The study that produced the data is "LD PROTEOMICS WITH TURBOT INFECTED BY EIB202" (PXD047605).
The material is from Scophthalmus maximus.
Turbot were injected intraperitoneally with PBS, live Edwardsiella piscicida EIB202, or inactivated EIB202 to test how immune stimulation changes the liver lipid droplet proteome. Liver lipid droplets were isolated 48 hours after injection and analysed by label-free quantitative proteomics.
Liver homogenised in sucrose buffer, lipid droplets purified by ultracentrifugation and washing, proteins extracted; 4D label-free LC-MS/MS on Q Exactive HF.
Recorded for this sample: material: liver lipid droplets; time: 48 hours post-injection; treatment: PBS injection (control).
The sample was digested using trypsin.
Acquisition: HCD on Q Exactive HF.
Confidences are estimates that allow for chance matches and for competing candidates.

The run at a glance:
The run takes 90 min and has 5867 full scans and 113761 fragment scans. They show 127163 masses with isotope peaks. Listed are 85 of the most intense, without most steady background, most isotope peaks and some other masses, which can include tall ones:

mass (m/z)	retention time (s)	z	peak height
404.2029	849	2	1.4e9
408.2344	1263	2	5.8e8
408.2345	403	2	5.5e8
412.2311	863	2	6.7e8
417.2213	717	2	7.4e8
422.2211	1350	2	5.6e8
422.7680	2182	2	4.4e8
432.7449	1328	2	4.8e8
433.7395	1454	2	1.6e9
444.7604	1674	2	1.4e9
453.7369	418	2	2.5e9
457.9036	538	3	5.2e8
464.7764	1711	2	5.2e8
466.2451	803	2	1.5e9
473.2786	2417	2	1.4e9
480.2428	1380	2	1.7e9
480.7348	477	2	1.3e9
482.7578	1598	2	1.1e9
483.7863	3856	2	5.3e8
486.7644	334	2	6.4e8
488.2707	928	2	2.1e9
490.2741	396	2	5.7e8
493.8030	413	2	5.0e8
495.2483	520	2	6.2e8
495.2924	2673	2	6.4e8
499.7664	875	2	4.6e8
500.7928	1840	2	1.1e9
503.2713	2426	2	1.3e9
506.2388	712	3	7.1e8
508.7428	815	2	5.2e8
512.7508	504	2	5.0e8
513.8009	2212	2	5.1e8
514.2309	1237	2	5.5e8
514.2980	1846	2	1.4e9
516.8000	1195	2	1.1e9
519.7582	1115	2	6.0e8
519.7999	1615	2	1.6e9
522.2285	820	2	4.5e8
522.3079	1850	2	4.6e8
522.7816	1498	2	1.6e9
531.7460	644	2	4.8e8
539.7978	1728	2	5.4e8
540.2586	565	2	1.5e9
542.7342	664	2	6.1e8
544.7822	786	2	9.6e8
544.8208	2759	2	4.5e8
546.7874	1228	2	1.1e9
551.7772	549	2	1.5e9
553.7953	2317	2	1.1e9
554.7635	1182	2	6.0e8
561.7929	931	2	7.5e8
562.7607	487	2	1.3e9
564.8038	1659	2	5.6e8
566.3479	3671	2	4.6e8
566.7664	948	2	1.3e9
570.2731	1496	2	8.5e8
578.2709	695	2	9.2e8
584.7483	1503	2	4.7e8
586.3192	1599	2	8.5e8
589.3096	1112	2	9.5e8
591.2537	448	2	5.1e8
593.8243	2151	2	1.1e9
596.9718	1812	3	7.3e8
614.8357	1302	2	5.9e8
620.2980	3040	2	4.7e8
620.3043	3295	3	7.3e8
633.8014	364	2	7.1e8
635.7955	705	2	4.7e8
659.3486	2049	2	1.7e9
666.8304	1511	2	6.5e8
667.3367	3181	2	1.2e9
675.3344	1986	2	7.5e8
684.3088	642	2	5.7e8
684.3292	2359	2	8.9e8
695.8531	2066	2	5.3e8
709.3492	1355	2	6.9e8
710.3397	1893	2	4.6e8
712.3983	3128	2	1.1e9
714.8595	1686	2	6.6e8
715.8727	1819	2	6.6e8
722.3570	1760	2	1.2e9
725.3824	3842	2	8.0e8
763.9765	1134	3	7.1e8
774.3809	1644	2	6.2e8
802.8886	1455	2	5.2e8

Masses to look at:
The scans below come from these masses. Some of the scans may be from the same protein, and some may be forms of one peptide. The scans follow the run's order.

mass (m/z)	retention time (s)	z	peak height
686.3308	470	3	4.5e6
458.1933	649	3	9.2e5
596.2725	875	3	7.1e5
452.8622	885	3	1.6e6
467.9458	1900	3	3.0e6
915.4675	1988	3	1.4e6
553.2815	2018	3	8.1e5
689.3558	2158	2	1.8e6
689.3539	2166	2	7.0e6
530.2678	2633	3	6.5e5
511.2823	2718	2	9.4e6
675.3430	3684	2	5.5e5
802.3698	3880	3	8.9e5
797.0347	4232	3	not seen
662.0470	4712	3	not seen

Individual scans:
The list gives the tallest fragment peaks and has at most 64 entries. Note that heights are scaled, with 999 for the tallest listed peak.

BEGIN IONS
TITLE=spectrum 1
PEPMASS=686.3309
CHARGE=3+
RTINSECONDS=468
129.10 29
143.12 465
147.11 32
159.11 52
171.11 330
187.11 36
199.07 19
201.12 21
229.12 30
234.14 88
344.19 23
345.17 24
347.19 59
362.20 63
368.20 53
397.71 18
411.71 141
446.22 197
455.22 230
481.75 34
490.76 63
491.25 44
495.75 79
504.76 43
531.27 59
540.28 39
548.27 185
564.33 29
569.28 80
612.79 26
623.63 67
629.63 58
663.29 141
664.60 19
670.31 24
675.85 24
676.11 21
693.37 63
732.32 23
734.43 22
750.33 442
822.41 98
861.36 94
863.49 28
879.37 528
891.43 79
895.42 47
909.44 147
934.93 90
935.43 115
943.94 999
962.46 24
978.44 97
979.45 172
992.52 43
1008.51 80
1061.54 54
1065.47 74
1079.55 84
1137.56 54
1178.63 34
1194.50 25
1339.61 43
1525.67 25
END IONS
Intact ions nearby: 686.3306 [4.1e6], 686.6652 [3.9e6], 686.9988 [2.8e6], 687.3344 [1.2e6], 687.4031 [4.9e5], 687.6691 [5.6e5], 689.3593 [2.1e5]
Assigned peaks: 147.11 (y_1); 234.14 (y_2); 362.20 (y_3); 548.27 (y_5); 663.29 (y_6); 750.33 (y_7); 879.37 (y_8); 978.44 (y_9); 1065.47 (y_10); 895.42 (y_16^2+); 943.94 (y_17^2+); 629.63 (y_17^3+); 979.45 (y_18^2+); 171.11 (b_2); 734.43 (b_7); 992.52 (b_9); 1079.55 (b_10); 540.28 (b_10^2+); 129.10 (y_1-H2O); 344.19 (y_3-H2O); 345.17 (y_3-NH3); 732.32 (y_7-H2O); 861.36 (y_8-H2O); 934.93 (y_17-H2O^2+); 935.43 (y_17-NH3^2+); 1061.54 (b_10-H2O); 531.27 (b_10-H2O^2+); 143.12 (a_2); 159.11 (int SV-CO); 187.11 (int SV); 201.12 (int VE-CO); 229.12 (int VE); 368.20 (int PNR); 564.33 (int PNRPV); 693.37 (int PNRPVE)
Assignment: VAPNRPVEESVESDGEQSK (firm)
From: Eukaryotic translation initiation factor 4 gamma 1-like (LOC118298913, A0A8D3BG08)

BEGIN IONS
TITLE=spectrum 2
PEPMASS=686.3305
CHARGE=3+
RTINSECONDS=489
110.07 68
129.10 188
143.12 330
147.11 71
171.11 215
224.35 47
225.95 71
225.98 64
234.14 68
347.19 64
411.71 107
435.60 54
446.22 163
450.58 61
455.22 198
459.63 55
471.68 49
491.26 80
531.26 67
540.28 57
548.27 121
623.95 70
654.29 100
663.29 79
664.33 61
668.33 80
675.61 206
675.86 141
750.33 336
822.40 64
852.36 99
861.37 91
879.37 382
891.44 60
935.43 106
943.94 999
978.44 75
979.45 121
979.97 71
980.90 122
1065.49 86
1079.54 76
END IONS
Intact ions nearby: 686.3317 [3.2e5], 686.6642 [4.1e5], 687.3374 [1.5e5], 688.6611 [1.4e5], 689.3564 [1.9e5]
Same precursor as scan 1 and at about the same time. Shared peaks include scan 1's y_2, y_5, y_6, y_7, y_8, y_9, y_17^2+ and y_18^2+.
Assigned peaks: 147.11 (y_1); 234.14 (y_2); 548.27 (y_5); 663.29 (y_6); 750.33 (y_7); 879.37 (y_8); 978.44 (y_9); 943.94 (y_17^2+); 979.45 (y_18^2+); 171.11 (b_2); 1079.54 (b_10); 540.28 (b_10^2+); 129.10 (y_1-H2O); 861.37 (y_8-H2O); 935.43 (y_17-NH3^2+); 531.26 (b_10-H2O^2+); 143.12 (a_2)
Assignment: VAPNRPVEESVESDGEQSK (firm)
From: Eukaryotic translation initiation factor 4 gamma 1-like (LOC118298913, A0A8D3BG08)

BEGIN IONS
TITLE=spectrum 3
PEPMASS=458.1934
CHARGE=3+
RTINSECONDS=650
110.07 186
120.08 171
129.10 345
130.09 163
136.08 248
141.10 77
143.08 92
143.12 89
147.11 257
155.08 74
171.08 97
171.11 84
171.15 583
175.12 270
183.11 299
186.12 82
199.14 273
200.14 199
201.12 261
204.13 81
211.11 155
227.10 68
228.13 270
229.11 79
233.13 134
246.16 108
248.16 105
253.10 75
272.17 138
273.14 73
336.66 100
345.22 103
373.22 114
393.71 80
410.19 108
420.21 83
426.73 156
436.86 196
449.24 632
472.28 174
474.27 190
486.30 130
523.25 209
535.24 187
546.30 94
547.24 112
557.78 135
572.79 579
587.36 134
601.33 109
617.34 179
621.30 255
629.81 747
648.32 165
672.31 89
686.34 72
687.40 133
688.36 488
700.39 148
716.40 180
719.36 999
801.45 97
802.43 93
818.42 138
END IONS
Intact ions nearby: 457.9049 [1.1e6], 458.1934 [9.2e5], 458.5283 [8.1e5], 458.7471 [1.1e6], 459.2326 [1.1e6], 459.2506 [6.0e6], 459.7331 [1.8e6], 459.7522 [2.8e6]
Assigned peaks: 147.11 (y_1); 672.31 (y_5); 336.66 (y_5^2+); 410.19 (y_6^2+); 129.10 (y_1-H2O); 130.09 (y_1-NH3); 547.24 (y_8-NH3^2+); 436.86 (precursor-CH4SO^3+); 110.07 (Imm-H); 120.08 (Imm-F); 136.08 (Imm-Y)
Assignment: M(ox)DQYFHQMEK (good)
From: Eukaryotic translation initiation factor 4 gamma 1-like (LOC118298913, A0A8D3BG08)

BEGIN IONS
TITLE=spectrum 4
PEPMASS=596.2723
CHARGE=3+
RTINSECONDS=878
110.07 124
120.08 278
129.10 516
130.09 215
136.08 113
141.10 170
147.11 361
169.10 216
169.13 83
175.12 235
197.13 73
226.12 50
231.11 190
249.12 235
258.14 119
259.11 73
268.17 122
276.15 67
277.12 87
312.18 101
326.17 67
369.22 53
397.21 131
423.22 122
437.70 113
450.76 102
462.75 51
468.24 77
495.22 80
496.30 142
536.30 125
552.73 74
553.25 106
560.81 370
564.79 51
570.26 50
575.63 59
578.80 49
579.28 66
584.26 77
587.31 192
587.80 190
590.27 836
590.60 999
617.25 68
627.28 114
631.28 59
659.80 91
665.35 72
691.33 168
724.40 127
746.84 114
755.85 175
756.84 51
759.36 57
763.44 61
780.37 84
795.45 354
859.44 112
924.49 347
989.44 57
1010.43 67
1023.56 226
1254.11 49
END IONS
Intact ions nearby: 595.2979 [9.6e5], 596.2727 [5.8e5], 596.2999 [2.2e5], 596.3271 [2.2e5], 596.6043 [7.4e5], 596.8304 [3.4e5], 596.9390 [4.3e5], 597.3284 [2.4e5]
Assigned peaks: 147.11 (y_1); 276.15 (y_2); 423.22 (y_3); 536.30 (y_4); 665.35 (y_5); 780.37 (y_6); 1010.43 (y_8); 627.28 (y_10^2+); 691.33 (y_11^2+); 755.85 (y_12^2+); 553.25 (y_13^3+); 277.12 (b_2); 129.10 (y_1-H2O); 130.09 (y_1-NH3); 258.14 (y_2-H2O); 746.84 (y_12-H2O^2+); 259.11 (b_2-H2O); 631.28 (b_5-H2O); 759.36 (b_6-H2O); 437.70 (b_7-H2O^2+); 495.22 (b_8-H2O^2+); 552.73 (b_9-H2O^2+); 617.25 (b_10-H2O^2+); 249.12 (a_2); 590.27 (precursor-H2O^3+); 590.60 (precursor-NH3^3+); 120.08 (Imm-F)
Assignment: EFEKDKDDDEIFEK (firm)
From: Eukaryotic translation initiation factor 4 gamma 1-like (LOC118298913, A0A8D3BG08)
Probably co-isolated: APVEAEVAIHR/2 at m/z 596.33, with 169.10 (b_2); 175.12 (y_1); 268.17 (b_3); 312.18 (y_2); 397.21 (b_4); 468.24 (b_5); 496.30 (y_4); 724.40 (y_6); 795.45 (y_7); 924.49 (y_8); 1023.56 (y_9)

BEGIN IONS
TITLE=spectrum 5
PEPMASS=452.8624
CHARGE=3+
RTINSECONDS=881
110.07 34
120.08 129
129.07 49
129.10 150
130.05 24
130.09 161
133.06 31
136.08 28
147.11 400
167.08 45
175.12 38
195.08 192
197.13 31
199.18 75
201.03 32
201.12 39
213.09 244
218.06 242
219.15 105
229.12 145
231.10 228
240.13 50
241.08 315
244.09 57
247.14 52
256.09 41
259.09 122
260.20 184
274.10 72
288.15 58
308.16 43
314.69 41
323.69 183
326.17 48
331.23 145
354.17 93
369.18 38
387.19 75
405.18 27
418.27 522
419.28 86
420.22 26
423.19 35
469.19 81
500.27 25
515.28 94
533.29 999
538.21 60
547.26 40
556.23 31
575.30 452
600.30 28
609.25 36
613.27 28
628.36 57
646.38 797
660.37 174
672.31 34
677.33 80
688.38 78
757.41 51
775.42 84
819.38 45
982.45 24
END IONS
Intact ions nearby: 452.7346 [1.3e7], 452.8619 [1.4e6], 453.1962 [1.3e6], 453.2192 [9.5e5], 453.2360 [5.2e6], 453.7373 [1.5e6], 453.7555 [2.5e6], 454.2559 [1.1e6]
Assigned peaks: 147.11 (y_1); 672.31 (y_5); 819.38 (y_6); 982.45 (y_7); 613.27 (y_9^2+); 129.10 (y_1-H2O); 130.09 (y_1-NH3); 110.07 (Imm-H); 120.08 (Imm-F); 136.08 (Imm-Y)
Assignment: MDQYFHQMEK (good)
From: Eukaryotic translation initiation factor 4 gamma 1-like (LOC118298913, A0A8D3BG08)
Probably co-isolated: EELDSALK/2 at m/z 452.73, with 259.09 (b_2); 260.20 (y_2); 331.23 (y_3); 418.27 (y_4); 533.29 (y_5); 646.38 (y_6); 775.42 (y_7)

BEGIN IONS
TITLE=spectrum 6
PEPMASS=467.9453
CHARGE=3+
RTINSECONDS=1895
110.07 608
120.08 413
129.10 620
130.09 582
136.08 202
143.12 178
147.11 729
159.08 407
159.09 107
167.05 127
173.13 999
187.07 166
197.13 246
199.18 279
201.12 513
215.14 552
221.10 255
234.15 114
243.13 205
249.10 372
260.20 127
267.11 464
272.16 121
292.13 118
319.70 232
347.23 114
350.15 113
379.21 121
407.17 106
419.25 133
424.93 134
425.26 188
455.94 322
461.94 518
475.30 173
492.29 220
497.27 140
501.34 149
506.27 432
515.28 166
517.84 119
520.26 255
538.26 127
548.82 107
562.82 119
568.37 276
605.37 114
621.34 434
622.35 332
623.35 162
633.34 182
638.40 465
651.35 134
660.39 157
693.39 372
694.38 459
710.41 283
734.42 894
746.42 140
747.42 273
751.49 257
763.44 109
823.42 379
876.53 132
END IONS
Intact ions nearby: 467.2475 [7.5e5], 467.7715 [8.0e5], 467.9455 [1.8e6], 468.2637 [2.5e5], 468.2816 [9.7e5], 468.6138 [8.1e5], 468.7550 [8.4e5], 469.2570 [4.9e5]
Assigned peaks: 147.11 (y_1); 260.20 (y_2); 501.34 (y_4); 638.40 (y_5); 319.70 (y_5^2+); 751.49 (y_6); 517.84 (y_9^2+); 568.37 (y_10^2+); 424.93 (y_11^3+); 267.11 (b_2); 538.26 (b_5); 651.35 (b_6); 515.28 (b_9^2+); 129.10 (y_1-H2O); 130.09 (y_1-NH3); 249.10 (b_2-H2O); 350.15 (b_3-H2O); 407.17 (b_4-H2O); 633.34 (b_6-H2O); 746.42 (b_7-H2O); 506.27 (b_9-H2O^2+); 562.82 (b_10-H2O^2+); 461.94 (precursor-H2O^3+); 272.16 (int TGL); 379.21 (int LHQ); 492.29 (int LLHQ); 110.07 (Imm-H); 425.26 (y_11^3+ iso1)
Assignment: EHTGLLLHQLIK (firm)
From: Eukaryotic translation initiation factor 4 gamma 1-like (LOC118298913, A0A8D3BG08)

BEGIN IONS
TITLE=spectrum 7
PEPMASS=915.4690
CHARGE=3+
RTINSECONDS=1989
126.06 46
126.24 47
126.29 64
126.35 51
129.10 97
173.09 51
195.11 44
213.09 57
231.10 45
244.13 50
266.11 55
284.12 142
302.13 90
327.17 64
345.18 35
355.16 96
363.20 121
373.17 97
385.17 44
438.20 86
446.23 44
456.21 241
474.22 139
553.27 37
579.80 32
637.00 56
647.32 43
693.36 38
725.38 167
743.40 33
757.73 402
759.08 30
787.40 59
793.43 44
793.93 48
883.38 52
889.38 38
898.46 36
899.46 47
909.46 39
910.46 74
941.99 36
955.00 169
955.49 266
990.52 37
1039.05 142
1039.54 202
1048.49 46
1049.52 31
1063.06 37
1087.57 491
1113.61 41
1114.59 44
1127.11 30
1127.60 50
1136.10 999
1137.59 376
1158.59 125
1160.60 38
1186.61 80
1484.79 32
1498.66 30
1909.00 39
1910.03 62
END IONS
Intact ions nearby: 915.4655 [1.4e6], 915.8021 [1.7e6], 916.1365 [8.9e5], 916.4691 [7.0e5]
Assigned peaks: 647.32 (y_5); 1158.59 (y_10); 579.80 (y_10^2+); 1484.79 (y_13); 793.43 (y_14^2+); 1909.00 (y_17); 955.00 (y_17^2+); 990.52 (y_18^2+); 1039.05 (y_19^2+); 1087.57 (y_20^2+); 1136.10 (y_21^2+); 1186.61 (y_22^2+); 231.10 (b_2); 302.13 (b_3); 373.17 (b_4); 474.22 (b_5); 129.10 (y_1-H2O); 1127.11 (y_21-H2O^2+); 1127.60 (y_21-NH3^2+); 213.09 (b_2-H2O); 284.12 (b_3-H2O); 355.16 (b_4-H2O); 456.21 (b_5-H2O); 553.27 (b_6-H2O); 345.18 (a_4); 909.46 (precursor-H2O^3+); 173.09 (int TA); 195.11 (int PP); 244.13 (int TAA); 363.20 (int PPPA); 793.93 (y_14^2+ iso1); 955.49 (y_17^2+ iso1); 1039.54 (y_19^2+ iso1)
Assignment: ETAATPPPAPPETPTKPALTEEELEK (good)
From: Eukaryotic translation initiation factor 4 gamma 1-like (LOC118298913, A0A8D3BG08)

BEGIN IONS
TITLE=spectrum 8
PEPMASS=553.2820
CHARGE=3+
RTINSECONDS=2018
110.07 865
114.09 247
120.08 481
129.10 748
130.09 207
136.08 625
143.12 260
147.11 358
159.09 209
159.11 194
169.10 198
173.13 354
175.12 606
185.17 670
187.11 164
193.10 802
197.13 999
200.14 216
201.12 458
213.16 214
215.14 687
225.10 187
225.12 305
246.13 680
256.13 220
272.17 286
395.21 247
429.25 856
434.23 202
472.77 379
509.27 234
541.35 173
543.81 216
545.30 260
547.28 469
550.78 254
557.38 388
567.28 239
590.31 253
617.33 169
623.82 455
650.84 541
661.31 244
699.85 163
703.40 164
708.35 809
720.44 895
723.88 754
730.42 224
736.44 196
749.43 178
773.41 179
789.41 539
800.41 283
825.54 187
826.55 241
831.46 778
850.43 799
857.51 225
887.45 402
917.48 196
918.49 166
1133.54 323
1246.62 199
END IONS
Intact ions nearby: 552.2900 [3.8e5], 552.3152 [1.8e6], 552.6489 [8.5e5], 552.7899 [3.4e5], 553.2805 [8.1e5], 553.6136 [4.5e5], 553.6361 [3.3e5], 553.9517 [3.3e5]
Assigned peaks: none made
Assignment: none found

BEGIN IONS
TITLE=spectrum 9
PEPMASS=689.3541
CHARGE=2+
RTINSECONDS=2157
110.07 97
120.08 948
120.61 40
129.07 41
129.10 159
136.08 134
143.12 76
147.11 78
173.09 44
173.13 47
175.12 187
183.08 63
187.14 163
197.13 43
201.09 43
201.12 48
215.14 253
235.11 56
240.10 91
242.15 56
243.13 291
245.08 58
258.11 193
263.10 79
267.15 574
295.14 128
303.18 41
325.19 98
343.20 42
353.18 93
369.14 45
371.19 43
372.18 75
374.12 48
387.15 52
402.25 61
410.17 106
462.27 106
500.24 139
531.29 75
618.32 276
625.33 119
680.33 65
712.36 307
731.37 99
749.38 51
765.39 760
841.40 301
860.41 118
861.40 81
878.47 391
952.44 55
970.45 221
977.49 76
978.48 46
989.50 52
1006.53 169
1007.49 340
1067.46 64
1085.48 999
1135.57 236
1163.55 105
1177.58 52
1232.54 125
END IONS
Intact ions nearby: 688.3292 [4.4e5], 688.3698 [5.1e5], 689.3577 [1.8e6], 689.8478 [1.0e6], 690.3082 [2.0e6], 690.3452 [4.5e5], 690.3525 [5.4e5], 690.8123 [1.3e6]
Assigned peaks: 175.12 (y_1); 303.18 (y_2); 402.25 (y_3); 531.29 (y_4); 618.32 (y_5); 765.39 (y_6); 878.47 (y_7); 1006.53 (y_8); 1135.57 (y_9); 243.13 (b_2); 372.18 (b_3); 500.24 (b_4); 989.50 (y_8-NH3); 215.14 (a_2); 353.18 (int EQI-H2O); 369.14 (int EEQ-H2O); 371.19 (int EQI); 387.15 (int EEQ); 120.08 (Imm-F)
Assignment: LEEQIFSEVQR (firm)
From: Large ribosomal subunit protein bL19m (F2P81_024252, A0A6A4RWX0)
Probably co-isolated: FFDEESYSSLR/2 at m/z 690.31, with 295.14 (b_2); 410.17 (b_3); 462.27 (y_4); 625.33 (y_5); 712.36 (y_6); 841.40 (y_7); 970.45 (y_8); 1085.48 (y_9); 1232.54 (y_10)

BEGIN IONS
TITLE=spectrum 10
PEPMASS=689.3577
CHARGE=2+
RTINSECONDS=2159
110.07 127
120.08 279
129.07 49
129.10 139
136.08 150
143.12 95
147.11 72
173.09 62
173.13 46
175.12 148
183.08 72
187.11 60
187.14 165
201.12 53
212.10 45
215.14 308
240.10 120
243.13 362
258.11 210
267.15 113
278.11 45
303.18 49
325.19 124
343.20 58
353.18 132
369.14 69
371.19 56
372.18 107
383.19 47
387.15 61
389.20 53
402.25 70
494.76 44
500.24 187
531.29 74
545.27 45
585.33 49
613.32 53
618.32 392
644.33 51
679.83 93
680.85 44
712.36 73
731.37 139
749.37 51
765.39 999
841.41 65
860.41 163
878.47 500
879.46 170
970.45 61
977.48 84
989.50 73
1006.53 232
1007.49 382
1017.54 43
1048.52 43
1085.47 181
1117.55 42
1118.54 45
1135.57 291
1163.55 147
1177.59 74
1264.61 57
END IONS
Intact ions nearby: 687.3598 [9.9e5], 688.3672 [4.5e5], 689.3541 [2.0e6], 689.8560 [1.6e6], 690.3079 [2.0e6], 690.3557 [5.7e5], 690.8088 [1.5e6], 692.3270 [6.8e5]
The same precursor as scan 9 and at about the same time. Recurring here: scan 9's y_2, y_3, y_4, y_5, y_6, y_7, y_8 and y_9.
Assigned peaks: 175.12 (y_1); 303.18 (y_2); 402.25 (y_3); 531.29 (y_4); 618.32 (y_5); 765.39 (y_6); 878.47 (y_7); 1006.53 (y_8); 1135.57 (y_9); 1264.61 (y_10); 243.13 (b_2); 372.18 (b_3); 500.24 (b_4); 613.32 (b_5); 989.50 (y_8-NH3); 494.76 (y_8-H2O^2+); 1118.54 (y_9-NH3); 215.14 (a_2); 585.33 (a_5); 369.14 (int EEQ-H2O); 387.15 (int EEQ); 120.08 (Imm-F)
Assignment: LEEQIFSEVQR (firm)
From: Large ribosomal subunit protein bL19m (F2P81_024252, A0A6A4RWX0)
Probably co-isolated: EAGIFESVRPSGE/2 at m/z 689.34, with 258.11 (b_3); 371.19 (b_4); 545.27 (y_5); 644.33 (y_6); 731.37 (y_7); 860.41 (y_8); 1177.59 (y_11)

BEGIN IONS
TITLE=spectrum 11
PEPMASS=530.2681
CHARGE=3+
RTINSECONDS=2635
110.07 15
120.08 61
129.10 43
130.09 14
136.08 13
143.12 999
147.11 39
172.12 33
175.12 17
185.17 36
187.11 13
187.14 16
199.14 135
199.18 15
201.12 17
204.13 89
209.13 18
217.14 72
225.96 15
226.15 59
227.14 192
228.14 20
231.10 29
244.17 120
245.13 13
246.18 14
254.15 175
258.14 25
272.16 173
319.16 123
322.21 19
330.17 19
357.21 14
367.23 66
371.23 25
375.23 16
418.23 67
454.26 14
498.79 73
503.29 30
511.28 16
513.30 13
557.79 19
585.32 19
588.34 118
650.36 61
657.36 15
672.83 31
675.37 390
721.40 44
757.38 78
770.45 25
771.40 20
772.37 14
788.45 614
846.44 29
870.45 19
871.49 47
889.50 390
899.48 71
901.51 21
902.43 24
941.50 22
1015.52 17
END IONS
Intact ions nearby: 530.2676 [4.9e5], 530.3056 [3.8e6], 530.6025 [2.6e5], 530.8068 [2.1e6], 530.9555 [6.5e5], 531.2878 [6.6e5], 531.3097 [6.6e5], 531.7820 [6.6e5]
Assigned peaks: 147.11 (y_1); 246.18 (y_2); 771.40 (y_6); 902.43 (y_7); 1015.52 (y_8); 557.79 (y_9^2+); 672.83 (y_11^2+); 245.13 (b_2); 129.10 (y_1-H2O); 130.09 (y_1-NH3); 217.14 (a_2); 110.07 (Imm-H)
Assignment: MLTEVIMHDC(cam)IVK (good)
From: Eukaryotic translation initiation factor 4 gamma 1-like (LOC118298913, A0A8D3BG08)
Probably co-isolated: KLEAAEDIAFQLSR/3 at m/z 530.95, with 175.12 (y_1); 371.23 (b_3); 375.23 (y_3); 503.29 (y_4); 650.36 (y_5); 721.40 (y_6); 757.38 (b_7); 941.50 (b_9)

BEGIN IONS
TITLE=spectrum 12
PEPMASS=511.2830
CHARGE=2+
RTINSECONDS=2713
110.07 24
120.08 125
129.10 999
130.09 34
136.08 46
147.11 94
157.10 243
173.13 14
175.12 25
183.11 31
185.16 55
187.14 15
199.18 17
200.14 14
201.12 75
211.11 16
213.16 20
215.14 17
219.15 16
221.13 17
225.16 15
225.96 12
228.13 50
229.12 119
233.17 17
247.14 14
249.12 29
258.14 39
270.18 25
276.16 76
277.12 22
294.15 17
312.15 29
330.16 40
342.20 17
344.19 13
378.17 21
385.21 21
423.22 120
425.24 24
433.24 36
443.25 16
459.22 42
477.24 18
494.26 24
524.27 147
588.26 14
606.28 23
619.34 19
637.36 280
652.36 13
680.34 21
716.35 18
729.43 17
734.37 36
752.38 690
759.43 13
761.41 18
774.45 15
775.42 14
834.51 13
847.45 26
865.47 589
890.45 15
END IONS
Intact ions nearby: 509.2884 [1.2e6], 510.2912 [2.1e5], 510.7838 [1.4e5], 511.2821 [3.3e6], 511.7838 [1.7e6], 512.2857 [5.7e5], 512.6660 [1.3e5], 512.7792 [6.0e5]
Assigned peaks: 147.11 (y_1); 276.16 (y_2); 423.22 (y_3); 524.27 (y_4); 637.36 (y_5); 752.38 (y_6); 865.47 (y_7); 433.24 (y_7^2+); 157.10 (b_2); 270.18 (b_3); 385.21 (b_4); 130.09 (y_1-NH3); 258.14 (y_2-H2O); 619.34 (y_5-H2O); 734.37 (y_6-H2O); 847.45 (y_7-H2O); 129.10 (a_2); 185.16 (int VI-CO); 187.14 (int LT-CO); 201.12 (int ID-CO); 213.16 (int VI); 215.14 (int LT); 221.13 (int TF-CO); 229.12 (int ID); 249.12 (int TF); 277.12 (int FE); 312.15 (int DLT-H2O); 330.16 (int DLT); 342.20 (int IDL); 378.17 (int TFE); 443.25 (int IDLT); 477.24 (int DLTF); 120.08 (Imm-F)
Assignment: GVIDLTFEK (firm)
From: Eukaryotic translation initiation factor 4 gamma 1-like (LOC118298913, A0A8D3BG08)

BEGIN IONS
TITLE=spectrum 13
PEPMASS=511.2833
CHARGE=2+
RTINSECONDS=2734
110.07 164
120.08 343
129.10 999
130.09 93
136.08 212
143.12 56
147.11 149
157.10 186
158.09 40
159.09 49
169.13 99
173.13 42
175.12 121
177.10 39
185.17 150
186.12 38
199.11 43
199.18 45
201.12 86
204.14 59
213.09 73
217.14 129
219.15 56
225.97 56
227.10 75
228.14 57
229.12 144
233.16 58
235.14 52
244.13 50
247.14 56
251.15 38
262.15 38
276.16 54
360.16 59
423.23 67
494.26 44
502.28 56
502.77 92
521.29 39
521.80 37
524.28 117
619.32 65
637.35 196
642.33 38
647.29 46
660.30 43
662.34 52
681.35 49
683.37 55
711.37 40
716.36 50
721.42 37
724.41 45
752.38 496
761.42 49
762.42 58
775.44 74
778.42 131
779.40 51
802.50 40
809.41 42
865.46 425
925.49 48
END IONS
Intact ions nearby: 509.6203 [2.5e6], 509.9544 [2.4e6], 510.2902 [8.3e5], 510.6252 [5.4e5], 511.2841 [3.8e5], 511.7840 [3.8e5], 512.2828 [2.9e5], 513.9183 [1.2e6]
Same precursor as scan 12 and at about the same time. The peaks in common include scan 12's b_2, y_1, y_2, y_3, y_4, y_5, y_6 and y_7.
Assigned peaks: 147.11 (y_1); 276.16 (y_2); 423.23 (y_3); 524.28 (y_4); 637.35 (y_5); 752.38 (y_6); 865.46 (y_7); 157.10 (b_2); 130.09 (y_1-NH3); 129.10 (a_2); 502.28 (precursor-H2O^2+); 502.77 (precursor-NH3^2+); 201.12 (int ID-CO); 229.12 (int ID); 120.08 (Imm-F)
Assignment: GVIDLTFEK (firm)
From: Eukaryotic translation initiation factor 4 gamma 1-like (LOC118298913, A0A8D3BG08)

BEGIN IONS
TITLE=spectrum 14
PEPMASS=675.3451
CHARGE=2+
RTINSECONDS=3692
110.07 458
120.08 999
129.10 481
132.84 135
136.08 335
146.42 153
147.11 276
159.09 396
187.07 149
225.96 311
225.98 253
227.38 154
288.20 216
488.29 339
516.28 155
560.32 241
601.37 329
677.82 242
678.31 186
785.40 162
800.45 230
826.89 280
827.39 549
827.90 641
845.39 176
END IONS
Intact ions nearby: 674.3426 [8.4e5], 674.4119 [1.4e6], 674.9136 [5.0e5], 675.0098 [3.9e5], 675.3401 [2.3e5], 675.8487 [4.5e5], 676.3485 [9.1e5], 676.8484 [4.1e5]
Assigned peaks: none made
Assignment: none found

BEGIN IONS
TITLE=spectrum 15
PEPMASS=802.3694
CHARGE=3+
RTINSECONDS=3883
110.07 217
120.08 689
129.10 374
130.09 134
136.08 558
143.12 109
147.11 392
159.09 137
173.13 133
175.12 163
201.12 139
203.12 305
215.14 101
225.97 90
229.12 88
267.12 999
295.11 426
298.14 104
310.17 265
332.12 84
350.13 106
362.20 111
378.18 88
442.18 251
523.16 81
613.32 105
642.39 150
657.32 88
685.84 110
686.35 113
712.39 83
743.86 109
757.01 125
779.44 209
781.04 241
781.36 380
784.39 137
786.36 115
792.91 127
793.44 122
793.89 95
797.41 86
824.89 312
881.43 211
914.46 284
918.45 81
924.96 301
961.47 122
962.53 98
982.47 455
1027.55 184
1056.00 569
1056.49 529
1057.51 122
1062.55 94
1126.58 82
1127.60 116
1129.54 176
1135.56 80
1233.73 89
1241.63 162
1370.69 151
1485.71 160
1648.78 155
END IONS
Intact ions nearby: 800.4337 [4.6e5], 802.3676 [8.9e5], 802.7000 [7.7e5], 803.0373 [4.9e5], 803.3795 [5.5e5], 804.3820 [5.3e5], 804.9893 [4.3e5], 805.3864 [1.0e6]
Assigned peaks: 147.11 (y_1); 310.17 (y_2); 657.32 (y_5); 786.36 (y_6); 914.46 (y_7); 1027.55 (y_8); 1241.63 (y_10); 1370.69 (y_11); 685.84 (y_11^2+); 1485.71 (y_12); 1648.78 (y_13); 824.89 (y_13^2+); 881.43 (y_14^2+); 924.96 (y_15^2+); 982.47 (y_16^2+); 1056.00 (y_17^2+); 1129.54 (y_18^2+); 295.11 (b_2); 442.18 (b_3); 129.10 (y_1-H2O); 130.09 (y_1-NH3); 378.18 (b_3-CH4SO); 267.12 (a_2); 781.04 (precursor-CH4SO^3+); 173.13 (int SL-CO); 201.12 (int SL); 350.13 (int FDS); 523.16 (int YDED); 120.08 (Imm-F); 136.08 (Imm-Y); 686.35 (y_11^2+ iso1)
Assignment: M(ox)FFDSLYDEDVIKEEAFYK (firm)
From: Eukaryotic translation initiation factor 4 gamma 1-like (LOC118298913, A0A8D3BG08)

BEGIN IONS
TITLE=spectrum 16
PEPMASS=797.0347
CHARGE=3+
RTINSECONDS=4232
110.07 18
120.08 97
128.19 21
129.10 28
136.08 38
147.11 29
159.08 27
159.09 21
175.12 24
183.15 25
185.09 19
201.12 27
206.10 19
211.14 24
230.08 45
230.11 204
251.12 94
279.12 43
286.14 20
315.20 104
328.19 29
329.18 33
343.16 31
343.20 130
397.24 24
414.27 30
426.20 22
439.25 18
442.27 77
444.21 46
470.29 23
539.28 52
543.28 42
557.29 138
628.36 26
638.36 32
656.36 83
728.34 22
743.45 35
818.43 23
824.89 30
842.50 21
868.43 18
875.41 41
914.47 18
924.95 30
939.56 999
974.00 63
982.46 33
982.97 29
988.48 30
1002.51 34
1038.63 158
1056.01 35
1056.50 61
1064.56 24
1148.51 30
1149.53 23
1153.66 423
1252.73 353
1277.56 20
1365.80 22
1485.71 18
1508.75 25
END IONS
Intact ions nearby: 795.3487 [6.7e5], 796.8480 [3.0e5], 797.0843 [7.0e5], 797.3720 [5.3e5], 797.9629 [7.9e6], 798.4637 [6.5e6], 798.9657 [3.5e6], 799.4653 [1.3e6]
Against scan 15, the neutral mass is about 16.00 Da lighter. Recurring here: that scan's y_1, y_7, y_12, y_13^2+, y_15^2+, y_16^2+ and y_17^2+.
Assigned peaks: 147.11 (y_1); 914.47 (y_7); 1485.71 (y_12); 824.89 (y_13^2+); 924.95 (y_15^2+); 982.46 (y_16^2+); 1056.01 (y_17^2+); 279.12 (b_2); 129.10 (y_1-H2O); 251.12 (a_2); 120.08 (Imm-F); 136.08 (Imm-Y)
Assignment: MFFDSLYDEDVIKEEAFYK (good)
From: Eukaryotic translation initiation factor 4 gamma 1-like (LOC118298913, A0A8D3BG08)
Probably co-isolated: TGAIVDVPVGVELLGR/2 at m/z 797.96, with 159.08 (b_2); 175.12 (y_1); 230.11 (b_3); 557.29 (b_6); 656.36 (b_7); 842.50 (y_8); 939.56 (y_9); 1038.63 (y_10); 1153.66 (y_11); 1252.73 (y_12); 1365.80 (y_13)

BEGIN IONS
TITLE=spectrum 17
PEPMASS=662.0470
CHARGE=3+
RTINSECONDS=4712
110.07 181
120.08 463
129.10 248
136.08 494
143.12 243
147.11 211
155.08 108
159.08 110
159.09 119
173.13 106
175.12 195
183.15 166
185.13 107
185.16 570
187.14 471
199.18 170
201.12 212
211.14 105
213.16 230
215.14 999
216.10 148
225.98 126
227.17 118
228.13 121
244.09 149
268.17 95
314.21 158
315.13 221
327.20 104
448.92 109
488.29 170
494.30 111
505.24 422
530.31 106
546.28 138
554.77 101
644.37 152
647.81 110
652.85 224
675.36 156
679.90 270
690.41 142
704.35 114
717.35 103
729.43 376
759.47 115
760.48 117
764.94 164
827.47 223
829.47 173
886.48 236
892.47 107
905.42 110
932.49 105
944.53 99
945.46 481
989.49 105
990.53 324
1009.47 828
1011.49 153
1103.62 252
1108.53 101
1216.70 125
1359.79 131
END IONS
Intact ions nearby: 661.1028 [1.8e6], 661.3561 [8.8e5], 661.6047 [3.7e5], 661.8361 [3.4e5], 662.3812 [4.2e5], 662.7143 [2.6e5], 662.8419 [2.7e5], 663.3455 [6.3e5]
Assigned peaks: 175.12 (y_1); 690.41 (y_6); 827.47 (y_7); 990.53 (y_8); 1103.62 (y_9); 1216.70 (y_10); 644.37 (y_11^2+); 679.90 (y_12^2+); 729.43 (y_13^2+); 764.94 (y_14^2+); 829.47 (y_15^2+); 886.48 (y_16^2+); 213.16 (b_2); 327.20 (b_3); 185.16 (a_2); 315.13 (int NEA); 110.07 (Imm-H); 136.08 (Imm-Y)
Assignment: VLNEAVAALLYHTITLSR (firm)
From: Spondin domain-containing protein (F2P81_007655, A0A6A4T606)

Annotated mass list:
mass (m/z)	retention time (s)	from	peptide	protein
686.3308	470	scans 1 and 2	VAPNRPVEESVESDGEQSK	Eukaryotic translation initiation factor 4 gamma 1-like (A0A8D3BG08)
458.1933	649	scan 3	M(ox)DQYFHQMEK	Eukaryotic translation initiation factor 4 gamma 1-like (A0A8D3BG08)
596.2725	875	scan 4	EFEKDKDDDEIFEK	Eukaryotic translation initiation factor 4 gamma 1-like (A0A8D3BG08)
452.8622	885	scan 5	MDQYFHQMEK	Eukaryotic translation initiation factor 4 gamma 1-like (A0A8D3BG08)
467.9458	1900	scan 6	EHTGLLLHQLIK	Eukaryotic translation initiation factor 4 gamma 1-like (A0A8D3BG08)
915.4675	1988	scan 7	ETAATPPPAPPETPTKPALTEEELEK	Eukaryotic translation initiation factor 4 gamma 1-like (A0A8D3BG08)
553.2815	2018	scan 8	not assigned	-
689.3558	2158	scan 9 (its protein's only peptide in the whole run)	LEEQIFSEVQR	Large ribosomal subunit protein bL19m (A0A6A4RWX0) (rests on one peptide)
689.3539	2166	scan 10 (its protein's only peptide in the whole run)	LEEQIFSEVQR	Large ribosomal subunit protein bL19m (A0A6A4RWX0) (rests on one peptide)
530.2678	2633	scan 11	MLTEVIMHDC(cam)IVK	Eukaryotic translation initiation factor 4 gamma 1-like (A0A8D3BG08)
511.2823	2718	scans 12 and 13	GVIDLTFEK	Eukaryotic translation initiation factor 4 gamma 1-like (A0A8D3BG08)
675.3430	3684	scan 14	not assigned	-
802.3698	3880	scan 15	M(ox)FFDSLYDEDVIKEEAFYK	Eukaryotic translation initiation factor 4 gamma 1-like (A0A8D3BG08)
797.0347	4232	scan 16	MFFDSLYDEDVIKEEAFYK	Eukaryotic translation initiation factor 4 gamma 1-like (A0A8D3BG08)
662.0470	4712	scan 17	VLNEAVAALLYHTITLSR	Spondin domain-containing protein (A0A6A4T606)

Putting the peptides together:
- Scans 1, 2, 3, 4, 5, 6, 7, 11, 12, 13, 15 and 16: 8 peptides of Eukaryotic translation initiation factor 4 gamma 1-like (LOC118298913, A0A8D3BG08). These scans cover residues 971-989, 1029-1037, 1081-1094, 1141-1153, 1186-1195, 1481-1506, 1557-1568 and 1805-1823 of its 1862 residues.